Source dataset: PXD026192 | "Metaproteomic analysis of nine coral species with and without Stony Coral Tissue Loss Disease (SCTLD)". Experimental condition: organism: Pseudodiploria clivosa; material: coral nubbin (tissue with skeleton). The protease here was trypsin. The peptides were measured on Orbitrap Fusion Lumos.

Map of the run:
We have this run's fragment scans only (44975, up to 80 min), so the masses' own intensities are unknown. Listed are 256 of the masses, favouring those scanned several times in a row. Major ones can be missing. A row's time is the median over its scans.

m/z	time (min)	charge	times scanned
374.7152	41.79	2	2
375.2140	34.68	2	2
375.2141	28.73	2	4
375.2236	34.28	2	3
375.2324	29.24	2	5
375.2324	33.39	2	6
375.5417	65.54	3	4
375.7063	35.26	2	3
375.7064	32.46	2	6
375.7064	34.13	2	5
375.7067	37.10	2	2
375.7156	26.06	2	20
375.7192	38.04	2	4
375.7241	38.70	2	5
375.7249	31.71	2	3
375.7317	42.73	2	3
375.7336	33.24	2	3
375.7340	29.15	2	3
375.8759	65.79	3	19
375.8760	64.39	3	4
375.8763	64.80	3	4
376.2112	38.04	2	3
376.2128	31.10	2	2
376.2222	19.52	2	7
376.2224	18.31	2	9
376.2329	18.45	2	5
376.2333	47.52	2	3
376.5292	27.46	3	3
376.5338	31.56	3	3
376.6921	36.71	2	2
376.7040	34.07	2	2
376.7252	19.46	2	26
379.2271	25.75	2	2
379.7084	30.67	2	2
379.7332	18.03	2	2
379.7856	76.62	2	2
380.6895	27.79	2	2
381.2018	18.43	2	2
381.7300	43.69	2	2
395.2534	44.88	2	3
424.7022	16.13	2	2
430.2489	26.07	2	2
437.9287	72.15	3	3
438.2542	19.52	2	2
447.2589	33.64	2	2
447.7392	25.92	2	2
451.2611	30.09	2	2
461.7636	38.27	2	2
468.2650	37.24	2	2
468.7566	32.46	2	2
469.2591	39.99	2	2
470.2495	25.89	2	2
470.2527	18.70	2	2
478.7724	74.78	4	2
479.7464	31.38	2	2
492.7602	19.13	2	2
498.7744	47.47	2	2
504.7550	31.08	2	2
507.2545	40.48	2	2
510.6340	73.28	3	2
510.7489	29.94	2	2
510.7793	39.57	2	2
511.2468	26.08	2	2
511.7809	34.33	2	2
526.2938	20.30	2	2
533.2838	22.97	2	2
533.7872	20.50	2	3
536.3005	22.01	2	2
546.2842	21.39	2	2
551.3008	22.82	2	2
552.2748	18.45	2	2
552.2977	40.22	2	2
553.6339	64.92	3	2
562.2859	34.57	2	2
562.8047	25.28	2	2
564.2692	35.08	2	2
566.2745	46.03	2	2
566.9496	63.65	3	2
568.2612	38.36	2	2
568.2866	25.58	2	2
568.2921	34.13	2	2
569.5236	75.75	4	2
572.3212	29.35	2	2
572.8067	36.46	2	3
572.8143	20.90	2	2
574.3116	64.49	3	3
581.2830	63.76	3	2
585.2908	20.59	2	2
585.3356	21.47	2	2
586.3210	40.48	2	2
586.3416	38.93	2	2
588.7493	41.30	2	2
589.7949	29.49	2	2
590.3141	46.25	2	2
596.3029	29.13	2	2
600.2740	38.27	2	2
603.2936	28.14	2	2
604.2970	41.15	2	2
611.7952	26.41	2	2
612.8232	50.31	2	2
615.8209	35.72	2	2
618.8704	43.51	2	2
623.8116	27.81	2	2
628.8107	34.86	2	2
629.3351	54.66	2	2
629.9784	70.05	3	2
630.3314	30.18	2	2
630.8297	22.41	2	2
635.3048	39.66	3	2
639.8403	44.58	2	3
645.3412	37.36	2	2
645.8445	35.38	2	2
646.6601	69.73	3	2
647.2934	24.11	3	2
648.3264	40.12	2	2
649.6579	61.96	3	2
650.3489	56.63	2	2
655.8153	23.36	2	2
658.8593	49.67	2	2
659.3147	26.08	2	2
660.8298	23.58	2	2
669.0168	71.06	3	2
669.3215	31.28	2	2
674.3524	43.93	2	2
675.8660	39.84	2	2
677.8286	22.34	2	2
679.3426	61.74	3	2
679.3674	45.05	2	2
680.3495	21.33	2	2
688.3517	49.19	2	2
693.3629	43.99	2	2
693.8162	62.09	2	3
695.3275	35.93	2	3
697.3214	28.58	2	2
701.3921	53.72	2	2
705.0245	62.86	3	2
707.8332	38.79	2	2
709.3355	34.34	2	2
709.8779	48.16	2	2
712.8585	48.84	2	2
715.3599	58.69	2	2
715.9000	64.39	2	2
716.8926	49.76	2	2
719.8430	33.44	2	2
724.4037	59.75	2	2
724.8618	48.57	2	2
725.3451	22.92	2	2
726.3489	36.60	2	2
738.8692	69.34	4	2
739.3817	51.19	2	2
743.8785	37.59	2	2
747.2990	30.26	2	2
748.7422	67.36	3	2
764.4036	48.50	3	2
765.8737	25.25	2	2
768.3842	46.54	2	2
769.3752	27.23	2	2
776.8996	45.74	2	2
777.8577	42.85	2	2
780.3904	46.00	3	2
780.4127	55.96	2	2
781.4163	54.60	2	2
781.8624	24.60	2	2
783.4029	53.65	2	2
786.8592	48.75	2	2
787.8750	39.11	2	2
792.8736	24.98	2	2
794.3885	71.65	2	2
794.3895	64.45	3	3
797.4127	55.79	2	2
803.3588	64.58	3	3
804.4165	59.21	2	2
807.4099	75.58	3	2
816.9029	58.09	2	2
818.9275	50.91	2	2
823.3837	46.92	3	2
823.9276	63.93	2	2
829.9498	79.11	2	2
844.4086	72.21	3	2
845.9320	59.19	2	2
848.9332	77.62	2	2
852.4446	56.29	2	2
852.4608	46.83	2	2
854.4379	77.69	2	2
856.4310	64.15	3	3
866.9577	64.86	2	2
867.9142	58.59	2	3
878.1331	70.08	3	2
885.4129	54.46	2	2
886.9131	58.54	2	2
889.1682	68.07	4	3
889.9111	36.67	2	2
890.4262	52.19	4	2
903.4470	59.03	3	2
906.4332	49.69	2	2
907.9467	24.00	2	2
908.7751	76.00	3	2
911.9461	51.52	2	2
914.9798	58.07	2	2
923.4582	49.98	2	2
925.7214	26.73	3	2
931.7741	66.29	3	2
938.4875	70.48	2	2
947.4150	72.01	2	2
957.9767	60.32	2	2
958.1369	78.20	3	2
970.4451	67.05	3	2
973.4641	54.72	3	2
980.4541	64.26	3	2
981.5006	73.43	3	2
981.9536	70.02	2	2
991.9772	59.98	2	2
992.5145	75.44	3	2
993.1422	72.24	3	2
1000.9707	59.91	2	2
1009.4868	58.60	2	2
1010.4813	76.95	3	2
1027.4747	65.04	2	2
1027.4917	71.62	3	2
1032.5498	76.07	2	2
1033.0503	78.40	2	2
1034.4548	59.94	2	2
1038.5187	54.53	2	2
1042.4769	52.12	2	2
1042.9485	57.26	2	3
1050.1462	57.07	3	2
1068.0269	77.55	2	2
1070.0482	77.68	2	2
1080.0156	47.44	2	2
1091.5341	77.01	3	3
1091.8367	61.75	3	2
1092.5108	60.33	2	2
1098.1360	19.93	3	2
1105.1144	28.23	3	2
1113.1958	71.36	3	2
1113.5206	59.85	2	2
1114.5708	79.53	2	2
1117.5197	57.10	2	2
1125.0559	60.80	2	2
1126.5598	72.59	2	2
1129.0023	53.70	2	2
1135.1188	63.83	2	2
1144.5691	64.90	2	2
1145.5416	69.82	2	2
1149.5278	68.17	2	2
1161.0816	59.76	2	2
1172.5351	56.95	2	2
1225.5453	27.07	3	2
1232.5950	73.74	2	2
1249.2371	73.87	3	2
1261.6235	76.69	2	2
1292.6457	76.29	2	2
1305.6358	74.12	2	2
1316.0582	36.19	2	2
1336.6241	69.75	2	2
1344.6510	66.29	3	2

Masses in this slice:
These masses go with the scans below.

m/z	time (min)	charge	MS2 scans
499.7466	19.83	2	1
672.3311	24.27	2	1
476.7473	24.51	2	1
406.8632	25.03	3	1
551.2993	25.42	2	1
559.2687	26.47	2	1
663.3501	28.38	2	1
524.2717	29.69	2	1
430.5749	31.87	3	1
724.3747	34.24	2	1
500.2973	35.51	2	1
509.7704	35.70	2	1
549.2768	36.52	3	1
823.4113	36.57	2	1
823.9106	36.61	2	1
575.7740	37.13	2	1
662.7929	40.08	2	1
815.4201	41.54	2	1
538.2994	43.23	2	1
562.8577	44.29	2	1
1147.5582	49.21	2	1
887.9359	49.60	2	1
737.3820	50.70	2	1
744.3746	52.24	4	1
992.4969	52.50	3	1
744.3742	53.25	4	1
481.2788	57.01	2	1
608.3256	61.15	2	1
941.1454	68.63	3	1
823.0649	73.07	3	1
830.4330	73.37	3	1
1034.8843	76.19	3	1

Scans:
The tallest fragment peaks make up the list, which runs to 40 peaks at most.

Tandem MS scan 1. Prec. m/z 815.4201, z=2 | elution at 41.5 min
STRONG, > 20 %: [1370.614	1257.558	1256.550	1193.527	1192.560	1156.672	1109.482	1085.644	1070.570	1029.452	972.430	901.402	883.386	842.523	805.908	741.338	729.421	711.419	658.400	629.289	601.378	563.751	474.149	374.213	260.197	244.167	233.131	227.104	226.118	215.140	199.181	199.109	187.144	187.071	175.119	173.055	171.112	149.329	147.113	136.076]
Putative IDs:
  GDDGEADKLAGPMLIK, probability 0.90
Assignments:
147.113 → y_1
260.197 → y_2
601.378 → y_5
658.400 → y_6
729.421 → y_7
842.523 → y_8
1085.644 → y_10
1156.672 → y_11
173.055 → b_2
474.149 → b_5
901.402 → b_9
972.430 → b_10
1029.452 → b_11
563.751 → b_12++
1257.558 → b_13
1370.614 → b_14
883.386 → b_9-H2O
1109.482 → b_12-NH3
187.071 → GE internal
226.118 → AGP internal

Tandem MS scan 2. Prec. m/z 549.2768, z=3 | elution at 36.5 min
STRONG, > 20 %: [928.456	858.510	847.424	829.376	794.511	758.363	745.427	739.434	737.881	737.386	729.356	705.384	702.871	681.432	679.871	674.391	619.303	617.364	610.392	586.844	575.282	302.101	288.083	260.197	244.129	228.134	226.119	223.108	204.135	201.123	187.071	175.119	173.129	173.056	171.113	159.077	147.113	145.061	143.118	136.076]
Compared with scan 1, the neutral mass is about 15.98 Da heavier. The peaks in common include that scan's b_2, y_1 and y_2. Shifted by that mass: that scan's y_5 to 617.364, y_6 to 674.391, y_8 to 858.510.
Putative IDs:
  GDDGEADKLAGPM[Oxidation]LIK, probability 0.99
Assignments:
147.113 → y_1
260.197 → y_2
617.364 → y_5
674.391 → y_6
745.427 → y_7
858.510 → y_8
586.844 → y_11++
679.871 → y_13++
737.386 → y_14++
173.056 → b_2
288.083 → b_3
610.392 → y_6-CH4SO
681.432 → y_7-CH4SO
794.511 → y_8-CH4SO
705.384 → y_14-CH4SO++
145.061 → a_2
226.119 → AGP internal
302.101 → DGE internal

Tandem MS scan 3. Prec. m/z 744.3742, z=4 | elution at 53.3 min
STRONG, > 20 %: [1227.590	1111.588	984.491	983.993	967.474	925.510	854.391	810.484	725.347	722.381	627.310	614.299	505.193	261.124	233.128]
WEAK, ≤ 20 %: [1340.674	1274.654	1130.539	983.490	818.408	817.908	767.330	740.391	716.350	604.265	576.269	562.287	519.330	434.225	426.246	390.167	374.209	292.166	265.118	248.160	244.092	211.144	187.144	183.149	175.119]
Putative IDs:
  IPYEN[Deamidated]VYKPGTDQKLPYIEYQGETK, probability 0.70
  IPYENVYKPGTDQ[Deamidated]KLPYIEYQGETK, probability 0.20
Assignments, assuming the first:
248.160 → y_2
434.225 → y_4
562.287 → y_5
725.347 → y_6
854.391 → y_7
967.474 → y_8
1130.539 → y_9
1227.590 → y_10
614.299 → y_10++
1340.674 → y_11
983.993 → y_17++
211.144 → b_2
374.209 → b_3
817.908 → b_14++
183.149 → a_2
233.128 → PY-CO internal
244.092 → DQ internal
261.124 → PY internal
292.166 → YK internal
390.167 → PYE internal
505.193 → PYEN[Deamidated] internal
604.265 → PYEN[Deamidated]V internal
627.310 → PGTDQK internal
767.330 → PYEN[Deamidated]VY internal
818.408 → b_14++ 13C
984.491 → y_17++ 13C

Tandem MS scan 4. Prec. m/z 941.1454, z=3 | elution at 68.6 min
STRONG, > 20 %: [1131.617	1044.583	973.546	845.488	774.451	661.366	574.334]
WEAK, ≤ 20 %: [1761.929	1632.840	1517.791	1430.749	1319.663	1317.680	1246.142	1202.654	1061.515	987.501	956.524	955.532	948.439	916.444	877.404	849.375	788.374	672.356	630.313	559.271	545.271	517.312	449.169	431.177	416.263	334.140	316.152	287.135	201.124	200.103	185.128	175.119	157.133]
Putative IDs:
  LAFGEDSEVIKN[Deamidated]SLN[Deamidated]ASAQAISGTGALR, probability 0.75
  other, probability 0.25
Assignments:
175.119 → y_1
416.263 → y_4
517.312 → y_5
574.334 → y_6
661.366 → y_7
774.451 → y_8
845.488 → y_9
973.546 → y_10
1044.583 → y_11
1131.617 → y_12
1202.654 → y_13
1317.680 → y_14
1517.791 → y_16
1632.840 → y_17
185.128 → b_2
948.439 → b_9
1061.515 → b_10
955.532 → y_10-H2O
956.524 → y_10-NH3
916.444 → b_18-NH3++
157.133 → a_2
200.103 → AQ internal
201.124 → SL internal
287.135 → SAQ internal
316.152 → SEV internal
334.140 → FGE internal
431.177 → DSEV internal
449.169 → FGED internal

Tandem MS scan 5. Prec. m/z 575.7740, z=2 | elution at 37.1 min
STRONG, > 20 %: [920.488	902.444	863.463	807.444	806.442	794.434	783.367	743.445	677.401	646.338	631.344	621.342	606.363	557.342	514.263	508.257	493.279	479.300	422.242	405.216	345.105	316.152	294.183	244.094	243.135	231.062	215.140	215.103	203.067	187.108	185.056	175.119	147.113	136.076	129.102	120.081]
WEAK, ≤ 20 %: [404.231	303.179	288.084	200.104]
Putative IDs:
  DDGGEAIAQFK, probability 0.99
Assignments:
147.113 → y_1
294.183 → y_2
422.242 → y_3
493.279 → y_4
606.363 → y_5
677.401 → y_6
806.442 → y_7
863.463 → y_8
920.488 → y_9
231.062 → b_2
288.084 → b_3
345.105 → b_4
129.102 → y_1-H2O
404.231 → y_3-H2O
405.216 → y_3-NH3
203.067 → a_2
200.104 → AQ internal
244.094 → GGE internal
120.081 → imm. F
807.444 → y_7 13C

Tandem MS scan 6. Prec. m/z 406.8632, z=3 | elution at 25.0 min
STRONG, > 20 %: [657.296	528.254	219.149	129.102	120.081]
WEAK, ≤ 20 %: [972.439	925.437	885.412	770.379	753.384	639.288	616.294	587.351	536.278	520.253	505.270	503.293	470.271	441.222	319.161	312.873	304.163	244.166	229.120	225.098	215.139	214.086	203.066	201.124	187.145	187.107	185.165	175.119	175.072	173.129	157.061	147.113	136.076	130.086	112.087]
Putative IDs:
  FVSD[Methyl]VESHER, probability 0.65
  other, probability 0.35
Assignments:
175.119 → y_1
304.163 → y_2
441.222 → y_3
528.254 → y_4
657.296 → y_5
885.412 → y_7
972.439 → y_8
639.288 → y_5-H2O
219.149 → a_2
187.107 → VS internal
201.124 → D[Methyl]V-CO internal
225.098 → SH internal
229.120 → D[Methyl]V internal
112.087 → imm. R-NH3
120.081 → imm. F

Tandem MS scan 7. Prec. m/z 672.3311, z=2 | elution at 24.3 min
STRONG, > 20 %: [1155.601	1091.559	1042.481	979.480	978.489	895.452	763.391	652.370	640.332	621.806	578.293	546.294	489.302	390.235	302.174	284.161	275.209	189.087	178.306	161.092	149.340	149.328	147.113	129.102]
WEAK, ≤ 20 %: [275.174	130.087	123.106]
Putative IDs:
  TSLM[Oxidation]N[Deamidated]QYVN[Deamidated]KK, probability 0.90
  TSLM[Oxidation]NQ[Deamidated]YVN[Deamidated]KK, probability 0.05
Assignments, assuming the first:
147.113 → y_1
275.209 → y_2
390.235 → y_3
489.302 → y_4
652.370 → y_5
895.452 → y_7
1042.481 → y_8
578.293 → y_9++
621.806 → y_10++
189.087 → b_2
302.174 → b_3
129.102 → y_1-H2O
130.087 → y_1-NH3
763.391 → y_6-NH3
978.489 → y_8-CH4SO
546.294 → y_9-CH4SO++
284.161 → b_3-H2O
161.092 → a_2
640.332 → precursor-CH4SO++

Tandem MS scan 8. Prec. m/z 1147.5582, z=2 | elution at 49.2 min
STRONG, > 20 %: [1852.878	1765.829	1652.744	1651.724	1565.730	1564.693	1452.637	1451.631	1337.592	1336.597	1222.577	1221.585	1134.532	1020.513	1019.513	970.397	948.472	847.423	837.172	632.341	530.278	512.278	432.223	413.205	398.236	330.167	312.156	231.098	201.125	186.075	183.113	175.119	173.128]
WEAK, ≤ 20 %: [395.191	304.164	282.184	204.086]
Putative IDs:
  VTELSLSLN[Deamidated]DSN[Deamidated]ATSQSLQER, probability 0.98
Assignments:
175.119 → y_1
304.164 → y_2
432.223 → y_3
632.341 → y_5
847.423 → y_7
948.472 → y_8
1019.513 → y_9
1134.532 → y_10
1221.585 → y_11
1336.597 → y_12
1451.631 → y_13
1564.693 → y_14
1651.724 → y_15
201.125 → b_2
330.167 → b_3
530.278 → b_5
183.113 → b_2-H2O
312.156 → b_3-H2O
512.278 → b_5-H2O
173.128 → a_2
231.098 → TE internal
1020.513 → y_9 13C
1337.592 → y_12 13C

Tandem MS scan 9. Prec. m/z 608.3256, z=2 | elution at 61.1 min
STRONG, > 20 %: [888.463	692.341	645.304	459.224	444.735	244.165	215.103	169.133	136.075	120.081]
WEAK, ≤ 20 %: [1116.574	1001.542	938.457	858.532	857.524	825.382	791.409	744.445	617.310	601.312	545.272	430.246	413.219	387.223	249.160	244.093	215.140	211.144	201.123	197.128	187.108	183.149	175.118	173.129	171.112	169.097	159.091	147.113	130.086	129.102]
Putative IDs:
  VDIPVFDWPK, probability 0.99
Assignments:
147.113 → y_1
244.165 → y_2
430.246 → y_3
545.272 → y_4
692.341 → y_5
791.409 → y_6
888.463 → y_7
444.735 → y_7++
1001.542 → y_8
1116.574 → y_9
215.103 → b_2
129.102 → y_1-H2O
130.086 → y_1-NH3
413.219 → y_3-NH3
187.108 → a_2
169.133 → PV-CO internal
183.149 → IP-CO internal
197.128 → PV internal
211.144 → IP internal
459.224 → PVFD internal
645.304 → PVFDW internal
120.081 → imm. F
159.091 → imm. W

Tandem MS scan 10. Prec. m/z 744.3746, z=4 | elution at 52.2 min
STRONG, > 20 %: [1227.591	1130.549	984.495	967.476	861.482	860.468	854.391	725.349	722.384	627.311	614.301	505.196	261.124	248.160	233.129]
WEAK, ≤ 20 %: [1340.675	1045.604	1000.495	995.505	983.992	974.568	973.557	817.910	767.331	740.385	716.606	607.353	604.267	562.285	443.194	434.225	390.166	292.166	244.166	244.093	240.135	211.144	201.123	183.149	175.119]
Putative IDs:
  IPYEN[Deamidated]VYKPGTDQKLPYIEYQGETK, probability 0.75
  other, probability 0.25
Assignments:
248.160 → y_2
434.225 → y_4
562.285 → y_5
725.349 → y_6
854.391 → y_7
967.476 → y_8
1130.549 → y_9
1227.591 → y_10
614.301 → y_10++
1340.675 → y_11
983.992 → y_17++
211.144 → b_2
817.910 → b_14++
995.505 → b_17-H2O++
183.149 → a_2
233.129 → PY-CO internal
244.093 → DQ internal
261.124 → PY internal
292.166 → YK internal
390.166 → PYE internal
505.196 → PYEN[Deamidated] internal
604.267 → PYEN[Deamidated]V internal
627.311 → PGTDQK internal
767.331 → PYEN[Deamidated]VY internal
984.495 → y_17++ 13C

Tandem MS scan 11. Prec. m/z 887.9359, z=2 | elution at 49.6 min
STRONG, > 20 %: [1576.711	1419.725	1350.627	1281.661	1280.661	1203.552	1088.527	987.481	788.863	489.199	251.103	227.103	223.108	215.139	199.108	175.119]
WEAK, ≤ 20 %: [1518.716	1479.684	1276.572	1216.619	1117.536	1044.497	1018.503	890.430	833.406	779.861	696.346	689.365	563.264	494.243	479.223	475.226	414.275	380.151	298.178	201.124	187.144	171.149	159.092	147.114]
Putative IDs:
  VVPEFDTPGHTFSWR, probability 0.99
Assignments:
175.119 → y_1
696.346 → y_5
833.406 → y_6
890.430 → y_7
987.481 → y_8
494.243 → y_8++
1088.527 → y_9
1203.552 → y_10
1350.627 → y_11
1576.711 → y_13
788.863 → y_13++
779.861 → y_13-H2O++
171.149 → a_2
199.108 → TP internal
227.103 → PE internal
489.199 → PEFD internal
159.092 → imm. W

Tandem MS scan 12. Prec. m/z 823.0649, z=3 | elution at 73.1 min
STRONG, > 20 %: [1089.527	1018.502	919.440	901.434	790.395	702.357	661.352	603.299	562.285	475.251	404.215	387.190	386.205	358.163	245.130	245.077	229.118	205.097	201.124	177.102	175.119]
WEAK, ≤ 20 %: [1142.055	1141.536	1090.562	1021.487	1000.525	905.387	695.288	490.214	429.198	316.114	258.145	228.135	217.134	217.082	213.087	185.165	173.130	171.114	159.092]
Putative IDs:
  GFDPFMNLVLDEAVEEVSAQEK, probability 0.99
Assignments:
404.215 → y_3
475.251 → y_4
562.285 → y_5
661.352 → y_6
790.395 → y_7
919.440 → y_8
1018.502 → y_9
205.097 → b_2
695.288 → b_6
1021.487 → b_9
258.145 → y_2-H2O
386.205 → y_3-H2O
387.190 → y_3-NH3
901.434 → y_8-H2O
905.387 → b_8-NH3
177.102 → a_2
171.114 → AV internal
201.124 → LD-CO internal
213.087 → DP internal
217.082 → DE-CO internal
217.134 → PF-CO internal
228.135 → NL internal
229.118 → LD internal
245.077 → DE internal
245.130 → PF internal
316.114 → DEA internal
358.163 → LDE internal
429.198 → LDEA internal
490.214 → PFMN internal
603.299 → PFMNL internal

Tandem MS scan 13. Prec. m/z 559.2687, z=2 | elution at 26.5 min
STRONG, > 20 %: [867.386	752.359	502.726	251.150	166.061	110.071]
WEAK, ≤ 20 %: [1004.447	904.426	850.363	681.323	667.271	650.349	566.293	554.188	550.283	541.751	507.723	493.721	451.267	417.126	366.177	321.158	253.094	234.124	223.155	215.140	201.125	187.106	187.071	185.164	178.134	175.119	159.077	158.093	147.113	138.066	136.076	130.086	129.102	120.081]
Putative IDs:
  LHDADDLYR, probability 0.99
Assignments:
175.119 → y_1
451.267 → y_3
566.293 → y_4
681.323 → y_5
752.359 → y_6
867.386 → y_7
1004.447 → y_8
502.726 → y_8++
251.150 → b_2
366.177 → b_3
667.271 → b_6
158.093 → y_1-NH3
321.158 → y_2-NH3
850.363 → y_7-NH3
493.721 → y_8-H2O++
223.155 → a_2
159.077 → DA-CO internal
187.071 → DA internal
253.094 → HD internal
417.126 → DADD internal
110.071 → imm. H
136.076 → imm. Y

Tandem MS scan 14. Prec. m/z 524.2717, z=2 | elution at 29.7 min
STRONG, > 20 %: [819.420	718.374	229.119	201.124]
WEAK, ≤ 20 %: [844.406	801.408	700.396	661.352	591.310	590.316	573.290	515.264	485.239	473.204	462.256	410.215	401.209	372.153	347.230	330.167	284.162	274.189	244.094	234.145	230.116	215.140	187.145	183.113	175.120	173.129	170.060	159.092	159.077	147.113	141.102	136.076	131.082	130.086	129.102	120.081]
Putative IDs:
  DLTGAQN[Deamidated]LSK, probability 0.99
Assignments:
147.113 → y_1
234.145 → y_2
347.230 → y_3
462.256 → y_4
590.316 → y_5
661.352 → y_6
718.374 → y_7
819.420 → y_8
410.215 → y_8++
229.119 → b_2
330.167 → b_3
129.102 → y_1-H2O
130.086 → y_1-NH3
573.290 → y_5-NH3
801.408 → y_8-H2O
401.209 → y_8-H2O++
201.124 → a_2
515.264 → precursor-H2O++
131.082 → TG-CO internal
159.077 → TG internal
187.145 → LT-CO internal
215.140 → LT internal
230.116 → TGA internal
244.094 → QN[Deamidated] internal
372.153 → GAQN[Deamidated] internal

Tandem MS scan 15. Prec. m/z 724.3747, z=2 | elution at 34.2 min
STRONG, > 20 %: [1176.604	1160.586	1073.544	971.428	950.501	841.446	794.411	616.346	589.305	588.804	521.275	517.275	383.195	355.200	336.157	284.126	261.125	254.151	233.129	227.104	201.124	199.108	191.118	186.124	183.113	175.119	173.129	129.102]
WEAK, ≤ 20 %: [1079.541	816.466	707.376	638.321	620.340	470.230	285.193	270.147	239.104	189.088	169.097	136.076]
Putative IDs:
  VTAPEGVSSVGKPYG, probability 0.99
Assignments:
239.104 → y_2
336.157 → y_3
521.275 → y_5
620.340 → y_6
707.376 → y_7
794.411 → y_8
950.501 → y_10
1079.541 → y_11
1176.604 → y_12
588.804 → y_12++
201.124 → b_2
183.113 → b_2-H2O
254.151 → b_3-H2O
173.129 → a_2
169.097 → AP internal
186.124 → GK internal
199.108 → PE-CO internal
227.104 → PE internal
233.129 → PY-CO internal
261.125 → PY internal
270.147 → TAP internal
284.126 → PEG internal
285.193 → VGK internal
383.195 → PEGV internal
470.230 → PEGVS internal
136.076 → imm. Y
589.305 → y_12++ 13C

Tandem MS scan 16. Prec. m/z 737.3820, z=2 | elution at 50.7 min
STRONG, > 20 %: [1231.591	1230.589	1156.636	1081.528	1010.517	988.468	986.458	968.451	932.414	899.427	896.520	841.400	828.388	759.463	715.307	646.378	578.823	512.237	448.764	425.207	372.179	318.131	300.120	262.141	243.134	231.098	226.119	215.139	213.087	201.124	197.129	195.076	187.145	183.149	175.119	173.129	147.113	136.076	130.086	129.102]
Putative IDs:
  [Acetyl]-STSPYHIASLLDK, probability 0.99
Assignments:
147.113 → y_1
262.141 → y_2
646.378 → y_6
759.463 → y_7
896.520 → y_8
448.764 → y_8++
1156.636 → y_10
578.823 → y_10++
231.098 → b_2
318.131 → b_3
715.307 → b_6
828.388 → b_7
899.427 → b_8
986.458 → b_9
129.102 → y_1-H2O
130.086 → y_1-NH3
213.087 → b_2-H2O
300.120 → b_3-H2O
968.451 → b_9-H2O
1081.528 → b_10-H2O
173.129 → SL-CO internal
201.124 → SL internal
136.076 → imm. Y

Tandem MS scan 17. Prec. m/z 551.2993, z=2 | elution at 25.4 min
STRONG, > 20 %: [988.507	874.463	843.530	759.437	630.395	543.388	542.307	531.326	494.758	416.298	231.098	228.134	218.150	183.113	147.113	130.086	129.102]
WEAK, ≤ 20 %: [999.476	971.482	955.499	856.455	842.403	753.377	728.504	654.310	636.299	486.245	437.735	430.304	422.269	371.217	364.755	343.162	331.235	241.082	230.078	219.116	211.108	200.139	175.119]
Putative IDs:
  LNDEVDRLK, probability 0.99
Assignments:
147.113 → y_1
416.298 → y_3
531.326 → y_4
630.395 → y_5
759.437 → y_6
874.463 → y_7
437.735 → y_7++
988.507 → y_8
494.758 → y_8++
228.134 → b_2
343.162 → b_3
842.403 → b_7
129.102 → y_1-H2O
130.086 → y_1-NH3
371.217 → y_6-H2O++
856.455 → y_7-H2O
971.482 → y_8-NH3
486.245 → y_8-NH3++
211.108 → b_2-NH3
200.139 → a_2
230.078 → ND internal

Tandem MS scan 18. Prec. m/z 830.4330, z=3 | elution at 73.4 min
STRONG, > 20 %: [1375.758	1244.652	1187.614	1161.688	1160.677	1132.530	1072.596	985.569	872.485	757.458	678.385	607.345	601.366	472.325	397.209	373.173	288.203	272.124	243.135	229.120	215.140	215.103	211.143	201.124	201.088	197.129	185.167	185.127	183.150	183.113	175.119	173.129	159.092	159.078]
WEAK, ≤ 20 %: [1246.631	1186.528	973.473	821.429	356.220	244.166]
Putative IDs:
  KQEAFLADDNLGDSLDGVEALIR, probability 0.90
Assignments:
175.119 → y_1
288.203 → y_2
472.325 → y_4
601.366 → y_5
757.458 → y_7
872.485 → y_8
985.569 → y_9
1072.596 → y_10
1244.652 → y_12
1132.530 → b_10
173.129 → SL-CO internal
183.113 → SL-H2O internal
185.127 → LA internal
201.088 → EA internal
201.124 → SL internal
229.120 → LD internal
272.124 → DGV internal
373.173 → LGDS internal

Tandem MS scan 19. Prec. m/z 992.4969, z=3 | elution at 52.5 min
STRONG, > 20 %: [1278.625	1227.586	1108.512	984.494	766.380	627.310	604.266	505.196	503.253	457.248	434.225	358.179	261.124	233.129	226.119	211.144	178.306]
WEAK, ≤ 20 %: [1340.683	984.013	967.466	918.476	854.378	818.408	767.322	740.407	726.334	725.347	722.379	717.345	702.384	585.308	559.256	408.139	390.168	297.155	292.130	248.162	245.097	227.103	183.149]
Putative IDs:
  IPYEN[Deamidated]VYKPGTDQ[Deamidated]KLPYIEYQGETK, probability 0.45
  IPYEN[Deamidated]VYKPGTDQKLPYIEYQGETK isolated at M+1, probability 0.35
  other, probability 0.20
Assignments, assuming the first:
248.162 → y_2
434.225 → y_4
725.347 → y_6
854.378 → y_7
967.466 → y_8
1227.586 → y_10
1340.683 → y_11
984.494 → y_17++
211.144 → b_2
503.253 → b_4
717.345 → b_6
818.408 → b_14++
183.149 → a_2
390.168 → PYE internal
408.139 → YEN[Deamidated] internal
505.196 → PYEN[Deamidated] internal
604.266 → PYEN[Deamidated]V internal
767.322 → PYEN[Deamidated]VY internal

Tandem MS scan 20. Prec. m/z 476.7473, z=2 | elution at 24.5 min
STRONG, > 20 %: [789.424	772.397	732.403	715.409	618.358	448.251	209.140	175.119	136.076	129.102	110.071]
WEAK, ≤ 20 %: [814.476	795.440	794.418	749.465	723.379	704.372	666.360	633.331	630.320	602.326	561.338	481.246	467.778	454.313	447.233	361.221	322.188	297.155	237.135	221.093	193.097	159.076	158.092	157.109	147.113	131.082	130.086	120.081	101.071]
Putative IDs:
  YGNGLSSVR, probability 0.99
Assignments:
175.119 → y_1
361.221 → y_3
448.251 → y_4
561.338 → y_5
618.358 → y_6
732.403 → y_7
789.424 → y_8
221.093 → b_2
157.109 → y_1-H2O
158.092 → y_1-NH3
772.397 → y_8-NH3
193.097 → a_2
136.076 → imm. Y

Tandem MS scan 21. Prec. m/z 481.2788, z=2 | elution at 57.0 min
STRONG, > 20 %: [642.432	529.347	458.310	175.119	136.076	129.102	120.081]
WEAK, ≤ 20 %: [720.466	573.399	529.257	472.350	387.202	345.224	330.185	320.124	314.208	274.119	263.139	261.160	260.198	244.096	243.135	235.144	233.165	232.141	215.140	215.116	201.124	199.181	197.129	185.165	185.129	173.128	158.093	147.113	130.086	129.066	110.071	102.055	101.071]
Putative IDs:
  GDFLALIGR, probability 0.99
Assignments:
175.119 → y_1
232.141 → y_2
345.224 → y_3
458.310 → y_4
529.347 → y_5
642.432 → y_6
320.124 → b_3
158.093 → y_1-NH3
215.116 → y_2-NH3
185.129 → LA internal
233.165 → FL-CO internal
261.160 → FL internal
120.081 → imm. F

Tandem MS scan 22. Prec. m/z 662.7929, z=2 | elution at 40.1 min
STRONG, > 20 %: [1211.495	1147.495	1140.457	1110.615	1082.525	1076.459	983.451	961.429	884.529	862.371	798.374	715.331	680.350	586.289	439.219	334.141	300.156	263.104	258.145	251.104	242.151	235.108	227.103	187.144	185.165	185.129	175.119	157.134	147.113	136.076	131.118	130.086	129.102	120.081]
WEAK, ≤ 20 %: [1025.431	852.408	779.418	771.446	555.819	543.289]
Putative IDs:
  LADYM[Oxidation]EFYEK, probability 0.99
Assignments:
147.113 → y_1
439.219 → y_3
586.289 → y_4
715.331 → y_5
862.371 → y_6
1025.431 → y_7
1140.457 → y_8
1211.495 → y_9
185.129 → b_2
300.156 → b_3
129.102 → y_1-H2O
130.086 → y_1-NH3
258.145 → y_2-H2O
798.374 → y_6-CH4SO
961.429 → y_7-CH4SO
1076.459 → y_8-CH4SO
1147.495 → y_9-CH4SO
157.134 → a_2
120.081 → imm. F
136.076 → imm. Y

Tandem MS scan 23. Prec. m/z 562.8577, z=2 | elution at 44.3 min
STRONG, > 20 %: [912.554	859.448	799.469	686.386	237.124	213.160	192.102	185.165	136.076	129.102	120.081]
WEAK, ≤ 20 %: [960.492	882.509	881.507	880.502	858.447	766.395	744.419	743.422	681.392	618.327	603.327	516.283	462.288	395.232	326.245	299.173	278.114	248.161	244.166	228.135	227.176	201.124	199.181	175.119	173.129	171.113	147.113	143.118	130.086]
Putative IDs:
  IVILGISNAPK, probability 0.99
Assignments:
147.113 → y_1
244.166 → y_2
516.283 → y_5
686.386 → y_7
799.469 → y_8
912.554 → y_9
213.160 → b_2
326.245 → b_3
129.102 → y_1-H2O
130.086 → y_1-NH3
185.165 → a_2
143.118 → LG-CO internal
171.113 → LG internal
173.129 → IS-CO internal
199.181 → IL-CO internal
201.124 → IS internal
227.176 → IL internal

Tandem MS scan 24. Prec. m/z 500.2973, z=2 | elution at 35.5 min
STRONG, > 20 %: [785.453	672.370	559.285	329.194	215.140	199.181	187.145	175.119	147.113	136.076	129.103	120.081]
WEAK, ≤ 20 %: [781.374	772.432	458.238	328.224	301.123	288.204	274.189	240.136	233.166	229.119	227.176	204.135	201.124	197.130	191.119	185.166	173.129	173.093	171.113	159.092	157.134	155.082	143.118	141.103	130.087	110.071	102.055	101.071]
Putative IDs:
  TLILTEGPR, probability 0.99
Assignments:
175.119 → y_1
329.194 → y_3
458.238 → y_4
559.285 → y_5
672.370 → y_6
785.453 → y_7
215.140 → b_2
328.224 → b_3
197.130 → b_2-H2O
187.145 → a_2
155.082 → GP internal
199.181 → LI-CO internal
227.176 → LI internal
102.055 → imm. E

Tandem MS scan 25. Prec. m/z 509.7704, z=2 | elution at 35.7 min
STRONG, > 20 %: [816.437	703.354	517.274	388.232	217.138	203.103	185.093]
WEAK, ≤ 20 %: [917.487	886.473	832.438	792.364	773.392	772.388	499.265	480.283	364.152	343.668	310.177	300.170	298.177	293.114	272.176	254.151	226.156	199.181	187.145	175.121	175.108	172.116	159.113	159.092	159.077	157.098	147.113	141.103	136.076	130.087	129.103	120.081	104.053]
Putative IDs:
  TTLWEGGVR, probability 0.99
Assignments:
175.121 → y_1
388.232 → y_4
517.274 → y_5
703.354 → y_6
816.437 → y_7
917.487 → y_8
203.103 → b_2
499.265 → y_5-H2O
343.668 → y_6-NH3++
185.093 → b_2-H2O
298.177 → b_3-H2O
175.108 → a_2
129.103 → GV-CO internal
157.098 → GV internal
272.176 → LW-CO internal
300.170 → LW internal
159.092 → imm. W

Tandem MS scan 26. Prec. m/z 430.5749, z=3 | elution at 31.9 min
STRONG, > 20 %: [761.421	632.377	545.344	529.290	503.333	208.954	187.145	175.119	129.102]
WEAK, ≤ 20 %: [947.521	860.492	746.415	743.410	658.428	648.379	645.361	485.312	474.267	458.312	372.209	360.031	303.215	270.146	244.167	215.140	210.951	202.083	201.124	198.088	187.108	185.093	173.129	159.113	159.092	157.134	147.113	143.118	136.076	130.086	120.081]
Putative IDs:
  TLQSVEESLKR, probability 0.99
Assignments:
175.119 → y_1
303.215 → y_2
503.333 → y_4
632.377 → y_5
761.421 → y_6
860.492 → y_7
947.521 → y_8
474.267 → y_8++
215.140 → b_2
743.410 → y_6-H2O
372.209 → y_6-H2O++
529.290 → y_9-H2O++
187.145 → a_2
645.361 → precursor++
159.113 → SV-CO internal
173.129 → SL-CO internal
187.108 → SV internal
201.124 → SL internal

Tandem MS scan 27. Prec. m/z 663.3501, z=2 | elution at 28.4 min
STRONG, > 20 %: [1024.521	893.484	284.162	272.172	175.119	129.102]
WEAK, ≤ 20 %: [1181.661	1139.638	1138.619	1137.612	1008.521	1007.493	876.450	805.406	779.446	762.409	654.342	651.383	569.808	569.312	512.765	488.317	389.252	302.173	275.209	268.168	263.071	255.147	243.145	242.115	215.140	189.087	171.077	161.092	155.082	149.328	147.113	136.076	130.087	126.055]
Relative to scan 7, the neutral mass is about 17.96 Da lighter. Shared peaks include that scan's b_2, b_3, y_1 and y_2. Moved by the same mass, divided by the ion's charge: that scan's y_8 to 1024.521, y_9++ to 569.312.
Putative IDs:
  TSLMNQYVNKK, probability 0.99
Assignments:
147.113 → y_1
275.209 → y_2
389.252 → y_3
488.317 → y_4
651.383 → y_5
779.446 → y_6
893.484 → y_7
1024.521 → y_8
512.765 → y_8++
1137.612 → y_9
569.312 → y_9++
189.087 → b_2
302.173 → b_3
129.102 → y_1-H2O
130.087 → y_1-NH3
762.409 → y_6-NH3
876.450 → y_7-NH3
1007.493 → y_8-NH3
171.077 → b_2-H2O
284.162 → b_3-H2O
161.092 → a_2
654.342 → precursor-H2O++
243.145 → NK internal
136.076 → imm. Y
569.808 → y_9++ 13C
1138.619 → y_9 13C

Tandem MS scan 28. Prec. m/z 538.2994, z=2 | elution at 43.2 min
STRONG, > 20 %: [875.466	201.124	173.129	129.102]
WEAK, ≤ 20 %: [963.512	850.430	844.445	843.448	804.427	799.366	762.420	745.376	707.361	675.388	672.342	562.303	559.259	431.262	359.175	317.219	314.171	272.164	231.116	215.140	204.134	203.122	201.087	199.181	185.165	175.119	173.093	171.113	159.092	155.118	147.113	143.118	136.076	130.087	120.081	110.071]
Putative IDs:
  TVAELMNLGK, probability 0.90
Assignments:
147.113 → y_1
204.134 → y_2
317.219 → y_3
431.262 → y_4
562.303 → y_5
675.388 → y_6
804.427 → y_7
875.466 → y_8
201.124 → b_2
272.164 → b_3
129.102 → y_1-H2O
130.087 → y_1-NH3
173.129 → a_2
143.118 → VA-CO internal
171.113 → VA internal
173.093 → AE-CO internal
201.087 → AE internal
314.171 → AEL internal
359.175 → LMN internal

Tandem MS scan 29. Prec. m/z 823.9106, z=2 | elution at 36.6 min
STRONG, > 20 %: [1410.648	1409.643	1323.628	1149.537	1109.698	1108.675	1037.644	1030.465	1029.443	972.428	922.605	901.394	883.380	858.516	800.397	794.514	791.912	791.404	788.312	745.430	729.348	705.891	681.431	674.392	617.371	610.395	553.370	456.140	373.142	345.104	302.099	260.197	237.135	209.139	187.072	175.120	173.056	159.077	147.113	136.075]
Putative IDs:
  GDDGEADKLAGPM[Oxidation]LIK isolated at M+1, probability 0.99
Assignments:
147.113 → y_1
260.197 → y_2
617.371 → y_5
674.392 → y_6
745.430 → y_7
858.516 → y_8
173.056 → b_2
345.104 → b_4
788.312 → b_8
901.394 → b_9
972.428 → b_10
1029.443 → b_11
553.370 → y_5-CH4SO
610.395 → y_6-CH4SO
681.431 → y_7-CH4SO
794.514 → y_8-CH4SO
922.605 → y_9-CH4SO
1108.675 → y_11-CH4SO
456.140 → b_5-H2O
883.380 → b_9-H2O
302.099 → DGE internal

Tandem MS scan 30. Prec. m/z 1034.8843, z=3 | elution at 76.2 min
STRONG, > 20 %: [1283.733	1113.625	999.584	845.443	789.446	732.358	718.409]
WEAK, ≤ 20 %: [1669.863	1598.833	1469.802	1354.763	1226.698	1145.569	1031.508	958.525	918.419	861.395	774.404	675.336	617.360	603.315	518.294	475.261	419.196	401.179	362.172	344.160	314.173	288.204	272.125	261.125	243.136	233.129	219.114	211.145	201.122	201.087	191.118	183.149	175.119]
Putative IDs:
  AFAEALEVIPYTLSENAGLNPIATVTELR, probability 0.98
Assignments:
175.119 → y_1
288.204 → y_2
518.294 → y_4
617.360 → y_5
718.409 → y_6
789.446 → y_7
999.584 → y_9
1113.625 → y_10
1283.733 → y_12
1354.763 → y_13
219.114 → b_2
419.196 → b_4
603.315 → b_6
732.358 → b_7
401.179 → b_4-H2O
191.118 → a_2
183.149 → IP-CO internal
201.087 → AE internal
201.122 → LS internal
211.145 → IP internal
233.129 → PY-CO internal
243.136 → LE internal
261.125 → PY internal
272.125 → AEA internal
314.173 → EAL internal
344.160 → PYT-H2O internal
362.172 → PYT internal

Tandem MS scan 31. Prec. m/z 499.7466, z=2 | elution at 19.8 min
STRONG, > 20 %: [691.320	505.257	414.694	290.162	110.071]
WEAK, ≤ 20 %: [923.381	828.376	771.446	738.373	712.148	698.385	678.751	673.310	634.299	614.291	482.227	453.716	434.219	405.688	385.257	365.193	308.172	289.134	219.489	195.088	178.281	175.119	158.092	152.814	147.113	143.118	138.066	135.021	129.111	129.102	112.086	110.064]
Putative IDs:
  GLHGEAGAMR, probability 0.99
Assignments:
175.119 → y_1
434.219 → y_4
505.257 → y_5
634.299 → y_6
691.320 → y_7
828.376 → y_8
414.694 → y_8++
308.172 → b_3
365.193 → b_4
158.092 → y_1-NH3
289.134 → y_2-NH3
673.310 → y_7-H2O
405.688 → y_8-H2O++
290.162 → b_3-H2O
143.118 → a_2
195.088 → HG internal
110.071 → imm. H
112.086 → imm. R-NH3

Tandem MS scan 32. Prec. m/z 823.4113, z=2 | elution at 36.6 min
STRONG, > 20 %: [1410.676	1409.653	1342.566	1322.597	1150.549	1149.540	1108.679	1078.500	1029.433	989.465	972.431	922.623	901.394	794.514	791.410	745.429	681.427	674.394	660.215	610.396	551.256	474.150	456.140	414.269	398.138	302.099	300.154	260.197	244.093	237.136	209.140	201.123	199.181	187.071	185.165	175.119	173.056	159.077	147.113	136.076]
Same neutral mass as scan 2, in a different charge state and at about the same time. The peaks in common include that scan's b_2, y_1, y_2, y_6 and y_7.
Putative IDs:
  GDDGEADKLAGPM[Oxidation]LIK, probability 0.99
Assignments:
147.113 → y_1
260.197 → y_2
674.394 → y_6
745.429 → y_7
173.056 → b_2
474.150 → b_5
660.215 → b_7
901.394 → b_9
972.431 → b_10
610.396 → y_6-CH4SO
681.427 → y_7-CH4SO
794.514 → y_8-CH4SO
1108.679 → y_11-CH4SO
456.140 → b_5-H2O
791.410 → precursor-CH4SO++
302.099 → DGE internal

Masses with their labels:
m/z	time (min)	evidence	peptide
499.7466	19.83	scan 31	GLHGEAGAMR
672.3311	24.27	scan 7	TSLM[Oxidation]N[Deamidated]QYVN[Deamidated]KK (site uncertain)
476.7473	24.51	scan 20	YGNGLSSVR
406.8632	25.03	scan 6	FVSD[Methyl]VESHER (uncertain)
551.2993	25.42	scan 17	LNDEVDRLK
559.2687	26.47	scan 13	LHDADDLYR
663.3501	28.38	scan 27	TSLMNQYVNKK
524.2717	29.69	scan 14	DLTGAQN[Deamidated]LSK
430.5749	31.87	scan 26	TLQSVEESLKR
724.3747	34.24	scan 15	VTAPEGVSSVGKPYG
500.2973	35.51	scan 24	TLILTEGPR
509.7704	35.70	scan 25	TTLWEGGVR
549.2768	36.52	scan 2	GDDGEADKLAGPM[Oxidation]LIK
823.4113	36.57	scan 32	GDDGEADKLAGPM[Oxidation]LIK
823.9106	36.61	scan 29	GDDGEADKLAGPM[Oxidation]LIK isolated at M+1
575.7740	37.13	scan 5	DDGGEAIAQFK
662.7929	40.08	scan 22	LADYM[Oxidation]EFYEK
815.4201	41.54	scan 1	GDDGEADKLAGPMLIK
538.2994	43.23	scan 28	TVAELMNLGK
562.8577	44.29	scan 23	IVILGISNAPK
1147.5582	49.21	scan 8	VTELSLSLN[Deamidated]DSN[Deamidated]ATSQSLQER
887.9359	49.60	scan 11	VVPEFDTPGHTFSWR
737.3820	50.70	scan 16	[Acetyl]-STSPYHIASLLDK
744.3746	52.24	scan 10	IPYEN[Deamidated]VYKPGTDQKLPYIEYQGETK (uncertain)
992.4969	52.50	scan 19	IPYEN[Deamidated]VYKPGTDQ[Deamidated]KLPYIEYQGETK (uncertain)
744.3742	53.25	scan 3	IPYEN[Deamidated]VYKPGTDQKLPYIEYQGETK (site uncertain)
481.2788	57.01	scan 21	GDFLALIGR
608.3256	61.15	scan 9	VDIPVFDWPK
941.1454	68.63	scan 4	LAFGEDSEVIKN[Deamidated]SLN[Deamidated]ASAQAISGTGALR (uncertain)
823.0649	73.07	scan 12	GFDPFMNLVLDEAVEEVSAQEK
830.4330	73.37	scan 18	KQEAFLADDNLGDSLDGVEALIR
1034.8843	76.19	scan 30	AFAEALEVIPYTLSENAGLNPIATVTELR